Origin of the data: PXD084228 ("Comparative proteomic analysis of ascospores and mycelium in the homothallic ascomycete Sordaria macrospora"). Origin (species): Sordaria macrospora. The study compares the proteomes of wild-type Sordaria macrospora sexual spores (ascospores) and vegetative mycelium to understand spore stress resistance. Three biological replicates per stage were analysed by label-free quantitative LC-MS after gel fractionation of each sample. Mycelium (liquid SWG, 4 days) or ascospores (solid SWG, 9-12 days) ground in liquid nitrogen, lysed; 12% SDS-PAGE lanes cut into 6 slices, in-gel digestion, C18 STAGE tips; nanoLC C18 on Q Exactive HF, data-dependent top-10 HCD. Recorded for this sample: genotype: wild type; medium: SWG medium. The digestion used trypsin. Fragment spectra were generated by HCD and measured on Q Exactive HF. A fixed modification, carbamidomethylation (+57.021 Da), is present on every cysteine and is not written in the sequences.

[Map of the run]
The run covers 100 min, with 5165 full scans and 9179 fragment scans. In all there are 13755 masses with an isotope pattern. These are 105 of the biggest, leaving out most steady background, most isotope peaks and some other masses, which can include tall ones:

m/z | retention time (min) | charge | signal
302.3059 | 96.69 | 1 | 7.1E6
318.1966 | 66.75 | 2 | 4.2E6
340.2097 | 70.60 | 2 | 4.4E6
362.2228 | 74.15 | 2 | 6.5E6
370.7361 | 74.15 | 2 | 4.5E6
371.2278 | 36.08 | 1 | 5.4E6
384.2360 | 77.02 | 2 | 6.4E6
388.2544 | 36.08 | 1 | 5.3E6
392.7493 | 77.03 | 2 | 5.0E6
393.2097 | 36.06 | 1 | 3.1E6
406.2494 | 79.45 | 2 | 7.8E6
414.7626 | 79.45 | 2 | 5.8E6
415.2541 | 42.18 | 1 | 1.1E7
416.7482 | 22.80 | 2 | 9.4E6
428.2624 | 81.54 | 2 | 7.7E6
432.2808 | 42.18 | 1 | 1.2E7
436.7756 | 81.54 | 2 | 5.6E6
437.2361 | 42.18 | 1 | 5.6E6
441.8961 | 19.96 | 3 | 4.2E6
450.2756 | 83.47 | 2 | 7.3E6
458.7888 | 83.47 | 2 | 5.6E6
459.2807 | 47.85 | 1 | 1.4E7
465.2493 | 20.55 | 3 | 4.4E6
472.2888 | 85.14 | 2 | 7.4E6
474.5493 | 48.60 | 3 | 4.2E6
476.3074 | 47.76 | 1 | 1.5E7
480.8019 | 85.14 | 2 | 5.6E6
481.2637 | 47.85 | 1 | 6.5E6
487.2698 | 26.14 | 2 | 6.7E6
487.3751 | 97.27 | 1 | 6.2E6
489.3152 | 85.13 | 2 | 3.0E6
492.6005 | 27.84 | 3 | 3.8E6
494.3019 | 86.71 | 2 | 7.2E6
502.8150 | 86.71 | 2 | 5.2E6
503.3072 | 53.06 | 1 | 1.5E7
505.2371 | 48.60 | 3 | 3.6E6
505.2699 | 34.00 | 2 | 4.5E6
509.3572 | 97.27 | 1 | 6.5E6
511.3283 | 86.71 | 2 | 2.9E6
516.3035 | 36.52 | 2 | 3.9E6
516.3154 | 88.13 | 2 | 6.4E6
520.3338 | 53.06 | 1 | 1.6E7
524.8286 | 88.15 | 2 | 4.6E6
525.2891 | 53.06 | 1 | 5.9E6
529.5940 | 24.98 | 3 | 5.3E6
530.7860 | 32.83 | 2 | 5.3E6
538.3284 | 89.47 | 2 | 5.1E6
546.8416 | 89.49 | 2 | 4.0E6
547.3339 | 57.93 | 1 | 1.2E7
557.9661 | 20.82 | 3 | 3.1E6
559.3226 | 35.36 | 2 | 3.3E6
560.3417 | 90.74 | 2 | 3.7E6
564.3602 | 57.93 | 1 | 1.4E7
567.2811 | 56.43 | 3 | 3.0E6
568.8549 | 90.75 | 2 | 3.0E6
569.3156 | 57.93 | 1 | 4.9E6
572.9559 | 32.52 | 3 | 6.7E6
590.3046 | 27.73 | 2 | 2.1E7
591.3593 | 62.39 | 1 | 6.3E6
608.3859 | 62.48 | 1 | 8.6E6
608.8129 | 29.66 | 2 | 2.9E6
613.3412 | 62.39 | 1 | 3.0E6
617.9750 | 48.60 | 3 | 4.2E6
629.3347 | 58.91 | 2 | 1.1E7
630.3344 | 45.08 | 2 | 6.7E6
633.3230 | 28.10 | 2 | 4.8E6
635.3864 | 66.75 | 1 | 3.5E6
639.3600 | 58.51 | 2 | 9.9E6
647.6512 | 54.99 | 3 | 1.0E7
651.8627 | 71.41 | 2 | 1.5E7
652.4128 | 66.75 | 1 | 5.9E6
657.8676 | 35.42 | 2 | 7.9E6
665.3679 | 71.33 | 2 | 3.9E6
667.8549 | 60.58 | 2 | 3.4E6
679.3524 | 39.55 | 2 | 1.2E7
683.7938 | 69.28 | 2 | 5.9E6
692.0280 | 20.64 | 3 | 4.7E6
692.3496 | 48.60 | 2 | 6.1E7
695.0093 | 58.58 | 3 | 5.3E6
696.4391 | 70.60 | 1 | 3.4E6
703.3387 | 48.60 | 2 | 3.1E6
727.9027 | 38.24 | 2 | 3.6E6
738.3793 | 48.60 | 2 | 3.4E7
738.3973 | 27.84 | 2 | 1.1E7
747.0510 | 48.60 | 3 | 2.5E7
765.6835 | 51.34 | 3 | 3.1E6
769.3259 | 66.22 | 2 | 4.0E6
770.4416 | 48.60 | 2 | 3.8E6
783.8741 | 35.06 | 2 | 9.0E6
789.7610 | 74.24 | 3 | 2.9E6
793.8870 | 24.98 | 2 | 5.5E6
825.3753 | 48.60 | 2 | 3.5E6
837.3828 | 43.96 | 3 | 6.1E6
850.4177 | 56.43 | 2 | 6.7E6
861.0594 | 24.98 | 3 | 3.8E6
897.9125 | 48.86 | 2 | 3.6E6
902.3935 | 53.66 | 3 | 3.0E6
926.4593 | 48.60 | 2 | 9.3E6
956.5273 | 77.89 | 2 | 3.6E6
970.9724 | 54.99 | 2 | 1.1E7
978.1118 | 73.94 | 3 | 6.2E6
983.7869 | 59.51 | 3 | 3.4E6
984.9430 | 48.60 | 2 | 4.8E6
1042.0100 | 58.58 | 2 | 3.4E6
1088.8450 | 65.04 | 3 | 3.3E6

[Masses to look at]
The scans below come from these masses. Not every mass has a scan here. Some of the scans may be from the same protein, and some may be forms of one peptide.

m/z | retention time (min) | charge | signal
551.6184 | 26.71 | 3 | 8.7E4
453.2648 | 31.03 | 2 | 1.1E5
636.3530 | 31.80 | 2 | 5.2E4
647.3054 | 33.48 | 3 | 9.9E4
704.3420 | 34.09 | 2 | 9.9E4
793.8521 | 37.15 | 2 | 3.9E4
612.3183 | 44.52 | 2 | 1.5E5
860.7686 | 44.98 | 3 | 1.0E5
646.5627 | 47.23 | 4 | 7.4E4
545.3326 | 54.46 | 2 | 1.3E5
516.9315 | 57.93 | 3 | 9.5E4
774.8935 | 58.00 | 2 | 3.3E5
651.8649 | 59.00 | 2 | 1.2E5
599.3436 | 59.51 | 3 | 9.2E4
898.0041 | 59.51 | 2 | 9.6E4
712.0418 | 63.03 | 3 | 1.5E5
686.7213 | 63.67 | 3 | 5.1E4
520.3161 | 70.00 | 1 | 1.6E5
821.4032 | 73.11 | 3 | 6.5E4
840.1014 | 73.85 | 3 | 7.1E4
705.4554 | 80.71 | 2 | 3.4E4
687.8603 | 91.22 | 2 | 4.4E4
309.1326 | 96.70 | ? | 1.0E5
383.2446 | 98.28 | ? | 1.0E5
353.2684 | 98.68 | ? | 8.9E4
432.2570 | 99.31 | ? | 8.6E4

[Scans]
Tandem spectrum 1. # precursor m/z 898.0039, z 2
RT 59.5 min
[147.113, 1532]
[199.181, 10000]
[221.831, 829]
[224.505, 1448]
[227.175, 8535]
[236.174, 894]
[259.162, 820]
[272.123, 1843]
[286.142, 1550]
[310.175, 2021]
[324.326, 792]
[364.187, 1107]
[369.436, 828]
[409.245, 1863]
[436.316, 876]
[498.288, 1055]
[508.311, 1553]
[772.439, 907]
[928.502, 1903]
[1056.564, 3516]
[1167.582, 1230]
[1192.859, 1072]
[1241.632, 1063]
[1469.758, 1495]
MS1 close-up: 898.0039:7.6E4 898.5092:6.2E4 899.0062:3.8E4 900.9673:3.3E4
Explained peaks: y1 +K at 147.11, y2 +Y at 310.18, y3 +V at 409.25, y4 +V at 508.31, y6 +TY at 772.44, y8 +GV at 928.50, y9 +Q at 1056.56, y13 at 1469.76, b2 +II at 227.18, b5 +VGD at 498.29, y10-NH3 at 1167.58, a2 at 199.18, int(VGD) at 272.12, int(VTY) at 364.19
Possible peptides:
#1 IIVGDLQQGVTYVVYK, probability 0.99
Source protein: Pre-mRNA-splicing factor RSE1 (SMACR_08834, A0A8S8Z9V9)

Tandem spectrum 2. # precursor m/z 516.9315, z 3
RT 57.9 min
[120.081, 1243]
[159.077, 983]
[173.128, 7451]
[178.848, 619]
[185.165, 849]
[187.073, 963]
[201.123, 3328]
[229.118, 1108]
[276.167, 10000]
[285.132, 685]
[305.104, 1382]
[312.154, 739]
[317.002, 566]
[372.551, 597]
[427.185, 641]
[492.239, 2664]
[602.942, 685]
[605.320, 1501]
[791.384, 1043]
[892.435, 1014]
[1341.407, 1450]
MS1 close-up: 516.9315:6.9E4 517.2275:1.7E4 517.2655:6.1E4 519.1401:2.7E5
Explained peaks: y2 +TR at 276.17, y4 +TD at 492.24, y5 +L at 605.32, y7 +GE at 791.38, y8 +T at 892.44, b2 +TV at 201.12, a2 at 173.13, int(TG) at 159.08, int(GE) at 187.07, int(LD) at 229.12
Possible peptides:
#1 TVLDEVTGELTDTR, probability 0.90
Source protein: Pre-mRNA-splicing factor RSE1 (SMACR_08834, A0A8S8Z9V9)

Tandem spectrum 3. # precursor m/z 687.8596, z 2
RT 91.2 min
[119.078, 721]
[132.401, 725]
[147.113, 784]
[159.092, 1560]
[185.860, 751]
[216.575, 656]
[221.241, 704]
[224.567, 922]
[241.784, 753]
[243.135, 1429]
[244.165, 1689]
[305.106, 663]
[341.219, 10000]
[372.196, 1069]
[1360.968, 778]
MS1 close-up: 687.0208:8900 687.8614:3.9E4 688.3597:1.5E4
Explained peaks: y1 +K at 147.11, y2 +P at 244.17, y3 +P at 341.22, b3 +(pyro)-QFL at 372.20, int(LE) at 243.14, imm W at 159.09
Possible peptides:
#1 (pyro)-QFLEWVFTPPK, probability 0.90
Source protein: Inositol hexakisphosphate and diphosphoinositol-pentakisphosphate kinase (SMACR_07378, A0A8S8ZM47)

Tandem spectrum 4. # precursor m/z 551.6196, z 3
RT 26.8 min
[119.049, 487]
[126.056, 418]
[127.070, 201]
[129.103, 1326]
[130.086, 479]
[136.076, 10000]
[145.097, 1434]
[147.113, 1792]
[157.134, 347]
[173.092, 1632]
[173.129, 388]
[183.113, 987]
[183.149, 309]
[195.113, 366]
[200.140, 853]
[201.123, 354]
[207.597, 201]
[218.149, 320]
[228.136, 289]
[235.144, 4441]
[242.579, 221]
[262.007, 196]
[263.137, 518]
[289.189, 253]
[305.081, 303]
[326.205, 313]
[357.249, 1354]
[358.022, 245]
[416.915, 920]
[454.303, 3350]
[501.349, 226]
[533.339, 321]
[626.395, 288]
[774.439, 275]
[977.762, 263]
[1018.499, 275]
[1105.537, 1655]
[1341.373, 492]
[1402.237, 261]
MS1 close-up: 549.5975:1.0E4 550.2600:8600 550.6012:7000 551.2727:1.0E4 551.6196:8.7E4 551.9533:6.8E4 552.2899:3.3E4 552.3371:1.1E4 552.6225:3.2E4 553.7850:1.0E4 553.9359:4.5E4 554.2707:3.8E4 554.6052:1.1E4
Explained peaks: y1 +K at 147.11, y2 +A at 218.15, y3 +A at 289.19, y3++ at 145.10, y7 at 774.44, y9 +DE at 1018.50, y10 +S at 1105.54, b2 +YV at 263.14, y1-H2O at 129.10, y1-NH3 at 130.09, y2-H2O at 200.14, y2-NH3 at 201.12, a2 at 235.14, int(TA) at 173.09, imm Y at 136.08
Possible peptides:
#1 YVTALSDEEKDIAAK, probability 0.99
Source protein: Inositol hexakisphosphate and diphosphoinositol-pentakisphosphate kinase (SMACR_07378, A0A8S8ZM47)

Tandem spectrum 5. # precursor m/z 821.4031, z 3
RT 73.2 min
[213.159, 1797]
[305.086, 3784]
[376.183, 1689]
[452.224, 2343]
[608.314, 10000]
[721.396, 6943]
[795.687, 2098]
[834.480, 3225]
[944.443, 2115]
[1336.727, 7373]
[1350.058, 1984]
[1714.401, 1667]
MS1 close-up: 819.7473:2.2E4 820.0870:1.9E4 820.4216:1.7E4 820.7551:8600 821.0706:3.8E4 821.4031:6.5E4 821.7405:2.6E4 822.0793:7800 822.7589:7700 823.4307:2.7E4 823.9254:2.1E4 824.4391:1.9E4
Explained peaks: y4 at 452.22, y6 +GV at 608.31, y7 +L at 721.40, y8 +L at 834.48
Possible peptides:
#1 AGGSDELSNIDPDENLLLGVYGGR isolated at M+1, probability 0.55
Source protein: Upf1 domain-containing protein (SMACR_07821, A0A8S8ZTA6), if the peptide is right

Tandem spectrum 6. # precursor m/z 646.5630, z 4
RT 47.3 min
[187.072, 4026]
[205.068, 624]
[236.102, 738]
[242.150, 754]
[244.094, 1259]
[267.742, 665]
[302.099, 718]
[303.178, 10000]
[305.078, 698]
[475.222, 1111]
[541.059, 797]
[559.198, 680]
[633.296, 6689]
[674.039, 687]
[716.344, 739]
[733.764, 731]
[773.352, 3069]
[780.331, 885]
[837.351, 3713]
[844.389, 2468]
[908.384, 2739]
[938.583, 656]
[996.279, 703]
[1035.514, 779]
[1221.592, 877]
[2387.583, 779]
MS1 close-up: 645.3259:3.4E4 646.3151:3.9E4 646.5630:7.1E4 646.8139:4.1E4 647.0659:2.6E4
Explained peaks: nothing assigned
Possible peptides: no confident match

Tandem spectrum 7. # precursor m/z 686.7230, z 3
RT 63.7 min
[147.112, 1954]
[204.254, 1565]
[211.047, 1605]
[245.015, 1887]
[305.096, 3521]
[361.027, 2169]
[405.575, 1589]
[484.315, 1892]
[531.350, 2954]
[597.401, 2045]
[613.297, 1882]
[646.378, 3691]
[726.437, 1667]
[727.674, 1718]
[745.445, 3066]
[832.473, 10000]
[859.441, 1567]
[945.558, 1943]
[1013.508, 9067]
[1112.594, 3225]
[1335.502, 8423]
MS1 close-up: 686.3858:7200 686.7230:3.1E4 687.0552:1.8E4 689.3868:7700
Explained peaks: y1 +K at 147.11, y5 at 531.35, y6 +D at 646.38, y7 +V at 745.45, y8 +S at 832.47, y9 +L at 945.56, b4 at 484.32, b5 +L at 597.40, b6 +E at 726.44, b9 +DGD at 1013.51, b10 +V at 1112.59
Possible peptides:
#1 KIELLEDGDVLSVDGTLIK isolated at M+1, probability 0.99
Source protein: Inositol hexakisphosphate and diphosphoinositol-pentakisphosphate kinase (SMACR_07378, A0A8S8ZM47)

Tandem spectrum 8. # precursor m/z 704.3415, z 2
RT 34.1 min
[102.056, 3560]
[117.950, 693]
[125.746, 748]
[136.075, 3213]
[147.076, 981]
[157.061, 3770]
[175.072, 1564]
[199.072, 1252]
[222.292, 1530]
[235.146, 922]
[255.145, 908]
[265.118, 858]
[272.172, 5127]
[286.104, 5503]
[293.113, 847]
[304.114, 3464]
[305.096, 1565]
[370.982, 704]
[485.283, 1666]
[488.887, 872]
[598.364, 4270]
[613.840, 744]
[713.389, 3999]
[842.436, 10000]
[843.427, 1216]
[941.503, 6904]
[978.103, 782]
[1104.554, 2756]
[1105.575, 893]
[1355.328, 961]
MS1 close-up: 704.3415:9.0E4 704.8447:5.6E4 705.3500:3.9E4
Explained peaks: y2 +PR at 272.17, y4 +NV at 485.28, y5 +L at 598.36, y6 +D at 713.39, y7 +E at 842.44, y8 +V at 941.50, y9 +Y at 1104.55, b2 +SS at 175.07, b3 +E at 304.11, y2-NH3 at 255.15, b2-H2O at 157.06, b3-H2O at 286.10, a2 at 147.08, int(EY-CO) at 265.12, int(EY) at 293.11, imm E at 102.06, imm Y at 136.08
Possible peptides:
#1 SSEYVEDLNVPR, probability 0.99
Source protein: Inositol hexakisphosphate and diphosphoinositol-pentakisphosphate kinase (SMACR_07378, A0A8S8ZM47)

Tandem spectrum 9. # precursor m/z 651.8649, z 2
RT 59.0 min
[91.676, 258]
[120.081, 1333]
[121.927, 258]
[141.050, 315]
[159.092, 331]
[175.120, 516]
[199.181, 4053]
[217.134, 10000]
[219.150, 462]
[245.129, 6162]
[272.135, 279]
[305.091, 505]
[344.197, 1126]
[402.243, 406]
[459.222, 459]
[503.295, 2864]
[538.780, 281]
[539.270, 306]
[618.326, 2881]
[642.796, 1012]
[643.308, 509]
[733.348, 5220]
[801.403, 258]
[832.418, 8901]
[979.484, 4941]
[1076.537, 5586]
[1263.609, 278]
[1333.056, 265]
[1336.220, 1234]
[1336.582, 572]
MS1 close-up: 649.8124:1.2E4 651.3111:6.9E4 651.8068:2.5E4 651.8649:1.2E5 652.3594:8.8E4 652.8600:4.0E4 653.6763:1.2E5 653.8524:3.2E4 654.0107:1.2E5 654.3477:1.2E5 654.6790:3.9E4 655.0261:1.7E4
Explained peaks: y1 +R at 175.12, y3 +LN at 402.24, y4 +T at 503.30, y5 +D at 618.33, y6 +D at 733.35, y7 +V at 832.42, y8 +F at 979.48, y9 +P at 1076.54, y9++ at 538.78, y2-NH3 at 272.14, a2 at 199.18, int(PF-CO) at 217.13, int(PF) at 245.13, int(PFV) at 344.20, int(PFVD) at 459.22, imm F at 120.08
Possible peptides:
#1 LIPFVDDTLNR, probability 0.90
Source protein: Pre-mRNA-splicing factor RSE1 (SMACR_08834, A0A8S8Z9V9)

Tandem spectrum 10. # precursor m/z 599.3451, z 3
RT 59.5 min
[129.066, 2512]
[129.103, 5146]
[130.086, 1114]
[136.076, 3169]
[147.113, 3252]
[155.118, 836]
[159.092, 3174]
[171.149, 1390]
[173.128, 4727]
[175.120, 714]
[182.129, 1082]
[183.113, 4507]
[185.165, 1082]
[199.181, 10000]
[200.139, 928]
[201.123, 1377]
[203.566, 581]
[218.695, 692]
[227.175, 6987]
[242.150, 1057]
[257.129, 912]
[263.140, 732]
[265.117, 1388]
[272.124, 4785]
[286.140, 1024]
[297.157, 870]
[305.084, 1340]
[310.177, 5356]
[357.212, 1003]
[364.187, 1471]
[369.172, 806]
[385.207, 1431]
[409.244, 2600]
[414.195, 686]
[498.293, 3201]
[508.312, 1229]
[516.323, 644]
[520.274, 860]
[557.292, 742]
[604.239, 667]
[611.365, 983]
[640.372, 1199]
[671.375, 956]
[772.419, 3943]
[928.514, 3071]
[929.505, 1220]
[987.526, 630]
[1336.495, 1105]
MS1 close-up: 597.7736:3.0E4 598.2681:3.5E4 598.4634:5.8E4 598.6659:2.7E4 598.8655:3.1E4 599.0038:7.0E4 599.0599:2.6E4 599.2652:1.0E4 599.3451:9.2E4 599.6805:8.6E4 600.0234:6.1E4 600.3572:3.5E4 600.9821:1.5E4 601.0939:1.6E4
Explained peaks: y1 +K at 147.11, y2 +Y at 310.18, y3 +V at 409.24, y4 +V at 508.31, y5 +Y at 671.38, y6 +T at 772.42, y8 +GV at 928.51, b2 +II at 227.18, b5 +VGD at 498.29, y1-H2O at 129.10, y1-NH3 at 130.09, y9-NH3++ at 520.27, a2 at 199.18, int(VT-CO) at 173.13, int(VT-H2O) at 183.11, int(VT) at 201.12, int(LQ) at 242.15, int(YV) at 263.14, int(TY) at 265.12, int(VGD) at 272.12, int(GDL) at 286.14, int(VTY) at 364.19, int(IVGD) at 385.21, int(GDLQ) at 414.20, imm Y at 136.08
Possible peptides:
#1 IIVGDLQQGVTYVVYK isolated at M+1, probability 0.95
Source protein: Pre-mRNA-splicing factor RSE1 (SMACR_08834, A0A8S8Z9V9)

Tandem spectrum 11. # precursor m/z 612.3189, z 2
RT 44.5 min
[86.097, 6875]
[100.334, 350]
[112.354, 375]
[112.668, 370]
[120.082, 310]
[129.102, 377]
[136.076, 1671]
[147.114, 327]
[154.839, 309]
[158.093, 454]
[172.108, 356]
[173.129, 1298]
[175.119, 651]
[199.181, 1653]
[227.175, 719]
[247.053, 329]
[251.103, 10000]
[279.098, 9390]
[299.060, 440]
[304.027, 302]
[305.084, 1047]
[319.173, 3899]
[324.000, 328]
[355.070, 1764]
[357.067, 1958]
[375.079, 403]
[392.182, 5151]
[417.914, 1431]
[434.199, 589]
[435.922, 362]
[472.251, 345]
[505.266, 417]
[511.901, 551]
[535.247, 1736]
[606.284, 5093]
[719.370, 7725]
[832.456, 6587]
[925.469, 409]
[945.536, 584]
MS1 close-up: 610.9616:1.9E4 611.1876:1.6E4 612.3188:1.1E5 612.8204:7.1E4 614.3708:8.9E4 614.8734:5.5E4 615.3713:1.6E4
Explained peaks: y1 +R at 175.12, y3 +SG at 319.17, y4 +D at 434.20, y5 +T at 535.25, y6 +A at 606.28, y7 +L at 719.37, y8 +I at 832.46, y9 +I at 945.54, b2 +DY at 279.10, b3 +I at 392.18, b4 +I at 505.27, y1-NH3 at 158.09, a2 at 251.10, int(II-CO) at 199.18, int(II) at 227.18, imm L/I at 86.10, imm Y at 136.08
Possible peptides:
#1 DYIILATDSGR, probability 0.99
Source protein: Pre-mRNA-splicing factor RSE1 (SMACR_08834, A0A8S8Z9V9)

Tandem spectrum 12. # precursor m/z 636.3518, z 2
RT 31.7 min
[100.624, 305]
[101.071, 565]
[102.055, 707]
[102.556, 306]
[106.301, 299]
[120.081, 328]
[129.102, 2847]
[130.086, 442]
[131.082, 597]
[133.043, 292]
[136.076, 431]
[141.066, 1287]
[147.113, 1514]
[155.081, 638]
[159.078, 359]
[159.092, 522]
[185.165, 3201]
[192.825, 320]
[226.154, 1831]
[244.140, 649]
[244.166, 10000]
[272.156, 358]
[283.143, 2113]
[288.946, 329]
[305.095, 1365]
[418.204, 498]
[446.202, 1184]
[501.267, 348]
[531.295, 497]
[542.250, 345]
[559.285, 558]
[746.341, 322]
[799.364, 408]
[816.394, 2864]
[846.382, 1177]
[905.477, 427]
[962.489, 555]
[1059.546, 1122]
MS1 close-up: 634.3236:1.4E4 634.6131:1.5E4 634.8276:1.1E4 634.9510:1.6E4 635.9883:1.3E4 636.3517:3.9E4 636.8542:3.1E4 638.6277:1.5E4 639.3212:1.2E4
Explained peaks: y1 +K at 147.11, y2 +P at 244.17, y5 +AAD at 501.27, y8 +QYL at 905.48, y9 +G at 962.49, y10 +P at 1059.55, y1-H2O at 129.10, y1-NH3 at 130.09, y2-H2O at 226.15, a2 at 185.17, int(PG) at 155.08, int(PGQ) at 283.14, int(PGQY) at 446.20, int(PGQYL) at 559.29, imm Q at 101.07, imm Y at 136.08
Possible peptides:
#1 VIPGQYLAADPK, probability 0.99
Source protein: Pre-mRNA-splicing factor RSE1 (SMACR_08834, A0A8S8Z9V9)

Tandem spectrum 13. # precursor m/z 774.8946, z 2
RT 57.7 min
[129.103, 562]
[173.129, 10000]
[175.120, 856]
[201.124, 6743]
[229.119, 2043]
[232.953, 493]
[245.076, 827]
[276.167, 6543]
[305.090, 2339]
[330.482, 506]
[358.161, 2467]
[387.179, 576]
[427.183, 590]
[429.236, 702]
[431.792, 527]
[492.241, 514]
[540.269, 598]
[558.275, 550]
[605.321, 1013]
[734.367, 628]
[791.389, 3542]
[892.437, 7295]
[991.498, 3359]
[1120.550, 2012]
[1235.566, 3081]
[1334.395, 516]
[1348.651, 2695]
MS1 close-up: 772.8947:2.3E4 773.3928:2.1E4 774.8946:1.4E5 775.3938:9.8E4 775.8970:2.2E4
Same neutral mass as scan 2, in a different charge state and at about the same time. The peaks in common include that scan's b2, y2, y4, y5, y7 and y8.
Explained peaks: y1 +R at 175.12, y2 +T at 276.17, y4 +TD at 492.24, y5 +L at 605.32, y6 +E at 734.37, y7 +G at 791.39, y8 +T at 892.44, y9 +V at 991.50, y10 +E at 1120.55, y11 +D at 1235.57, y12 +L at 1348.65, b2 +TV at 201.12, b4 +LD at 429.24, b5 +E at 558.28, b5-H2O at 540.27, a2 at 173.13, int(LD) at 229.12, int(DE) at 245.08, int(LDE) at 358.16
Possible peptides:
#1 TVLDEVTGELTDTR, probability 0.99
Source protein: Pre-mRNA-splicing factor RSE1 (SMACR_08834, A0A8S8Z9V9)

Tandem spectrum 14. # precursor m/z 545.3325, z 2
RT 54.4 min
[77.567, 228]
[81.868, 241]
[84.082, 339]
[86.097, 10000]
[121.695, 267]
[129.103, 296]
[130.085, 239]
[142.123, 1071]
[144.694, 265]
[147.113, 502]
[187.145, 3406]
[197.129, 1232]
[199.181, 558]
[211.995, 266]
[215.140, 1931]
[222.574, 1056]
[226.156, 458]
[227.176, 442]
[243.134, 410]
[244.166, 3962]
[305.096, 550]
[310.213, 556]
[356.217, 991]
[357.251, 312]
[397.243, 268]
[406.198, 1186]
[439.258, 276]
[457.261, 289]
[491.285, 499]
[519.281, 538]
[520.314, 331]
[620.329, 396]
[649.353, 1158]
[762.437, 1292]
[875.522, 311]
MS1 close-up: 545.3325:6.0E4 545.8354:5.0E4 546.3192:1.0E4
Explained peaks: y1 +K at 147.11, y2 +P at 244.17, y3 +L at 357.25, y4 +Y at 520.31, y5 +E at 649.35, y6 +I at 762.44, y7 +I at 875.52, b2 +IT at 215.14, y1-H2O at 129.10, y1-NH3 at 130.09, y2-H2O at 226.16, b2-H2O at 197.13, b3-H2O at 310.21, a2 at 187.15, int(II-CO) at 199.18, int(II) at 227.18, int(IE) at 243.13, int(IIE) at 356.22, int(IEY) at 406.20, int(IIEY) at 519.28, imm K-NH3 at 84.08, imm L/I at 86.10
Possible peptides:
#1 ITIIEYLPK, probability 0.99
Source protein: Pre-mRNA-splicing factor RSE1 (SMACR_08834, A0A8S8Z9V9)

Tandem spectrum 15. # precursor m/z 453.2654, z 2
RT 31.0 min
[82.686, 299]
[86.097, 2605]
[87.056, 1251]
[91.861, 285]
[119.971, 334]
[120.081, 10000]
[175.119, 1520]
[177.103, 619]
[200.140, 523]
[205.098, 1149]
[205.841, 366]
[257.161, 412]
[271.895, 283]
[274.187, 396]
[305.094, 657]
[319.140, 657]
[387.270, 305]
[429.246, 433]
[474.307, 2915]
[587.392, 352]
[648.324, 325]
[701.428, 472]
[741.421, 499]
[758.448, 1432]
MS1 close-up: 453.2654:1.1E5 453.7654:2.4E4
Explained peaks: y1 +R at 175.12, y2 +V at 274.19, y3 +I at 387.27, y4 +S at 474.31, y5 +I at 587.39, y6 +N at 701.43, y7 +G at 758.45, b2 +FG at 205.10, b3 +N at 319.14, y2-NH3 at 257.16, y7-NH3 at 741.42, a2 at 177.10, imm L/I at 86.10, imm N at 87.06, imm F at 120.08
Possible peptides:
#1 FGNISIVR, probability 0.99
Source protein: Pre-mRNA-splicing factor RSE1 (SMACR_08834, A0A8S8Z9V9)

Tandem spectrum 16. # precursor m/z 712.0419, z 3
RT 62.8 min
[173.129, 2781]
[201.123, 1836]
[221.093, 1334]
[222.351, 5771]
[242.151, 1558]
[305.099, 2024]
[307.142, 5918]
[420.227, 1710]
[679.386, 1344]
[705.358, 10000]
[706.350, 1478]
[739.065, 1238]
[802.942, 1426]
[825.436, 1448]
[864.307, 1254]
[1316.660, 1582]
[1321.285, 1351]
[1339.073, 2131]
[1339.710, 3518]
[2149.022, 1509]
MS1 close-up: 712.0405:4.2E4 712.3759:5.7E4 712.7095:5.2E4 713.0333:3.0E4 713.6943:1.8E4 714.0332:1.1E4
Explained peaks: y2 +CK at 307.14, y3 +I at 420.23, y6 +PTS at 705.36, b2 +LS at 201.12, b11 at 1316.66, a2 at 173.13, int(LQ) at 242.15
Possible peptides:
#1 LSLQVHFFTQDLPTSICK, probability 0.90
Source protein: Pre-mRNA-splicing factor RSE1 (SMACR_08834, A0A8S8Z9V9)

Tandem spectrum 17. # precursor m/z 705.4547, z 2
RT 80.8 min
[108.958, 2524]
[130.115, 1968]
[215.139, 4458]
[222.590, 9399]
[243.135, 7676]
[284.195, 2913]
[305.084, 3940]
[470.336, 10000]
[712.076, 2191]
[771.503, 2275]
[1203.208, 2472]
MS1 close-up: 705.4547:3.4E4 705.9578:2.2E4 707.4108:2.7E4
Explained peaks: y4 at 470.34, y7 +TSL at 771.50, b2 +LE at 243.14, a2 at 215.14, int(IGL) at 284.20
Possible peptides:
#1 LEIGLLTSLPLLK, probability 0.90
Source protein: Inositol hexakisphosphate and diphosphoinositol-pentakisphosphate kinase (SMACR_07378, A0A8S8ZM47)

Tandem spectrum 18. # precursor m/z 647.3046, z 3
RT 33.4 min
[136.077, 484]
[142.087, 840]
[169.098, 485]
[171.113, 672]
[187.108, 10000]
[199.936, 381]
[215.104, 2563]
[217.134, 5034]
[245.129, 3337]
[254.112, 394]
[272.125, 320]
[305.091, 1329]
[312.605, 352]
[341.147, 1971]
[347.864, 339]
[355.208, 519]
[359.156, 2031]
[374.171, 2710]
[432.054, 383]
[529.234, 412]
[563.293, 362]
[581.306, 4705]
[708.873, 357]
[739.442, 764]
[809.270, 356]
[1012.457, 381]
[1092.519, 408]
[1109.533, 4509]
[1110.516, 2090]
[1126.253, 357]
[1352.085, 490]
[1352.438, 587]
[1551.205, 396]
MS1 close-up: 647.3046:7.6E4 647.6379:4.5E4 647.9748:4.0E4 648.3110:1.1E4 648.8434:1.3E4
Explained peaks: y3 +HAK at 355.21, y5 +PE at 581.31, y9 at 1012.46, y10 +P at 1109.53, b2 +DV at 215.10, b4 +SG at 359.16, y5-H2O at 563.29, b4-H2O at 341.15, a2 at 187.11, int(PF-CO) at 217.13, int(PF) at 245.13, int(PFE) at 374.17
Possible peptides:
#1 DVSGVPFEPTNTDPEHAK, probability 0.90
Source protein: Inositol hexakisphosphate and diphosphoinositol-pentakisphosphate kinase (SMACR_07378, A0A8S8ZM47)

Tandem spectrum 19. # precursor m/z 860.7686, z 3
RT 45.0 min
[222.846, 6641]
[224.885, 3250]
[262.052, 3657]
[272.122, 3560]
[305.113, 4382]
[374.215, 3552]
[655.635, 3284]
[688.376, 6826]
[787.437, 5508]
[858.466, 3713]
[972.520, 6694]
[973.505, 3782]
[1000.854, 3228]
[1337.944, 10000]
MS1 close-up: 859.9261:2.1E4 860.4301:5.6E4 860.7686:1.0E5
Explained peaks: y3 +QAR at 374.22, y6 +NSI at 688.38, y7 +V at 787.44, y8 +A at 858.47, y9 +N at 972.52
Possible peptides:
#1 ISETSGSSLSSLGSSQVNAVNSIQAR isolated at M+1, probability 0.50
#2 ISETSGSSLSSLGSSQVN(deam)AVNSIQAR, probability 0.10
Either deamidation, or the instrument picked a heavier isotope.
Source protein: Inositol hexakisphosphate and diphosphoinositol-pentakisphosphate kinase (SMACR_07378, A0A8S8ZM47), if the peptide is right

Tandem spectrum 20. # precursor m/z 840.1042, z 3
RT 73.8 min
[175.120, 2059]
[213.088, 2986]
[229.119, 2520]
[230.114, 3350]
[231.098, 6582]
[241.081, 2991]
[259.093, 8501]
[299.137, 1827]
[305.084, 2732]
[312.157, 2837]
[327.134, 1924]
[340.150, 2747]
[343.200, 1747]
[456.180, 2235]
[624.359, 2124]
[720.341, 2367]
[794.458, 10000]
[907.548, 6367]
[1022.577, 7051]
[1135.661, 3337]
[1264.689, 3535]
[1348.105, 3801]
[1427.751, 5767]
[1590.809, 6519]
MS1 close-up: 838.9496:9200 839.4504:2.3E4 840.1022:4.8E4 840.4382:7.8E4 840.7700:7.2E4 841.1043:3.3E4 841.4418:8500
Explained peaks: y1 +R at 175.12, y5 at 624.36, y7 +GL at 794.46, y8 +L at 907.55, y9 +D at 1022.58, y10 +L at 1135.66, y11 +E at 1264.69, y12 +Y at 1427.75, y13 +Y at 1590.81, b2 +EE at 259.09, b2-H2O at 241.08, b3-H2O at 340.15, a2 at 231.10, int(EV) at 229.12, int(TQ) at 230.11, int(YY-CO) at 299.14, int(YY) at 327.13, int(TQL) at 343.20, int(YYE) at 456.18
Possible peptides:
#1 EEVETQLVYYELDLGLNHVVR, probability 0.99
Source protein: Pre-mRNA-splicing factor RSE1 (SMACR_08834, A0A8S8Z9V9)

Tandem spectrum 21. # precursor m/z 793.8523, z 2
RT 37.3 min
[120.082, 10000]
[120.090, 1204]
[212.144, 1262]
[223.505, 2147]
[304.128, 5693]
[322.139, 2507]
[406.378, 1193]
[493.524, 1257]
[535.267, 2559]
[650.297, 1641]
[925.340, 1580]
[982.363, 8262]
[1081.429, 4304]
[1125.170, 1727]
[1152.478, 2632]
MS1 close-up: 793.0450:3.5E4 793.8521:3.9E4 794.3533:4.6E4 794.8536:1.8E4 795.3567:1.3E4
Explained peaks: y4 at 535.27, y5 +D at 650.30, y7 +CD at 925.34, y8 +G at 982.36, y9 +V at 1081.43, y10 +A at 1152.48, b3 +SSF at 322.14, b3-H2O at 304.13, imm F at 120.08
Possible peptides:
#1 SSFLAVGCDDCTVR, probability 0.99
Source protein: Pre-mRNA-splicing factor RSE1 (SMACR_08834, A0A8S8Z9V9)

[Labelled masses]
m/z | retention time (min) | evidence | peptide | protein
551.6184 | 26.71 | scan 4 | YVTALSDEEKDIAAK | Inositol hexakisphosphate and diphosphoinositol-pentakisphosphate kinase (A0A8S8ZM47)
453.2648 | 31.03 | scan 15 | FGNISIVR | Pre-mRNA-splicing factor RSE1 (A0A8S8Z9V9)
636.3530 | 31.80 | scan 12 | VIPGQYLAADPK | Pre-mRNA-splicing factor RSE1 (A0A8S8Z9V9)
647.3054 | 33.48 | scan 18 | DVSGVPFEPTNTDPEHAK | Inositol hexakisphosphate and diphosphoinositol-pentakisphosphate kinase (A0A8S8ZM47)
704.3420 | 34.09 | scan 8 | SSEYVEDLNVPR | Inositol hexakisphosphate and diphosphoinositol-pentakisphosphate kinase (A0A8S8ZM47)
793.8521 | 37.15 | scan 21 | SSFLAVGCDDCTVR | Pre-mRNA-splicing factor RSE1 (A0A8S8Z9V9)
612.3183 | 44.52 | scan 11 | DYIILATDSGR | Pre-mRNA-splicing factor RSE1 (A0A8S8Z9V9)
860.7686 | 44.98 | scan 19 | ISETSGSSLSSLGSSQVNAVNSIQAR isolated at M+1 (only a guess) | Inositol hexakisphosphate and diphosphoinositol-pentakisphosphate kinase (A0A8S8ZM47), if the peptide is right
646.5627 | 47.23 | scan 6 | unknown | -
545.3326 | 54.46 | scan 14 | ITIIEYLPK | Pre-mRNA-splicing factor RSE1 (A0A8S8Z9V9)
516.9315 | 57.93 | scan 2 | TVLDEVTGELTDTR | Pre-mRNA-splicing factor RSE1 (A0A8S8Z9V9)
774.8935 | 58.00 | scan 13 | TVLDEVTGELTDTR | Pre-mRNA-splicing factor RSE1 (A0A8S8Z9V9)
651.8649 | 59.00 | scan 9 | LIPFVDDTLNR | Pre-mRNA-splicing factor RSE1 (A0A8S8Z9V9)
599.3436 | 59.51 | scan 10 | IIVGDLQQGVTYVVYK isolated at M+1 | Pre-mRNA-splicing factor RSE1 (A0A8S8Z9V9)
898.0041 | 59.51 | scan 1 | IIVGDLQQGVTYVVYK | Pre-mRNA-splicing factor RSE1 (A0A8S8Z9V9)
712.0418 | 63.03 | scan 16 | LSLQVHFFTQDLPTSICK | Pre-mRNA-splicing factor RSE1 (A0A8S8Z9V9)
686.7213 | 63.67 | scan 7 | KIELLEDGDVLSVDGTLIK isolated at M+1 | Inositol hexakisphosphate and diphosphoinositol-pentakisphosphate kinase (A0A8S8ZM47)
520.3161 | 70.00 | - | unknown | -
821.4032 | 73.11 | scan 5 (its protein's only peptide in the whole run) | AGGSDELSNIDPDENLLLGVYGGR isolated at M+1 (uncertain) | Upf1 domain-containing protein (A0A8S8ZTA6), if the peptide is right (rests on one peptide)
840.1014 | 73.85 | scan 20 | EEVETQLVYYELDLGLNHVVR | Pre-mRNA-splicing factor RSE1 (A0A8S8Z9V9)
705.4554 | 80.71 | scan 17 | LEIGLLTSLPLLK | Inositol hexakisphosphate and diphosphoinositol-pentakisphosphate kinase (A0A8S8ZM47)
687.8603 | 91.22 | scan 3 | (pyro)-QFLEWVFTPPK | Inositol hexakisphosphate and diphosphoinositol-pentakisphosphate kinase (A0A8S8ZM47)
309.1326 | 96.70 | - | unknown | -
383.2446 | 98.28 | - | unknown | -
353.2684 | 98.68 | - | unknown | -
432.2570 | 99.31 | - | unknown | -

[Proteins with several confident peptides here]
- Scans 1, 2, 9, 10, 11, 12, 13, 14, 15, 16, 20 and 21: 10 peptides of Pre-mRNA-splicing factor RSE1 (SMACR_08834, A0A8S8Z9V9). These scans cover residues 82-101, 121-132, 208-228, 620-633, 686-699, 992-1007, 1013-1023, 1042-1049 and 1081-1098 of its 1209 residues.
- Scans 3, 4, 7, 8, 17 and 18: 6 peptides of Inositol hexakisphosphate and diphosphoinositol-pentakisphosphate kinase (SMACR_07378, A0A8S8ZM47). These scans cover residues 605-622, 628-646, 684-695, 753-767, 1352-1362 and 1488-1500 of its 1785 residues. Scan 19 may belong here too.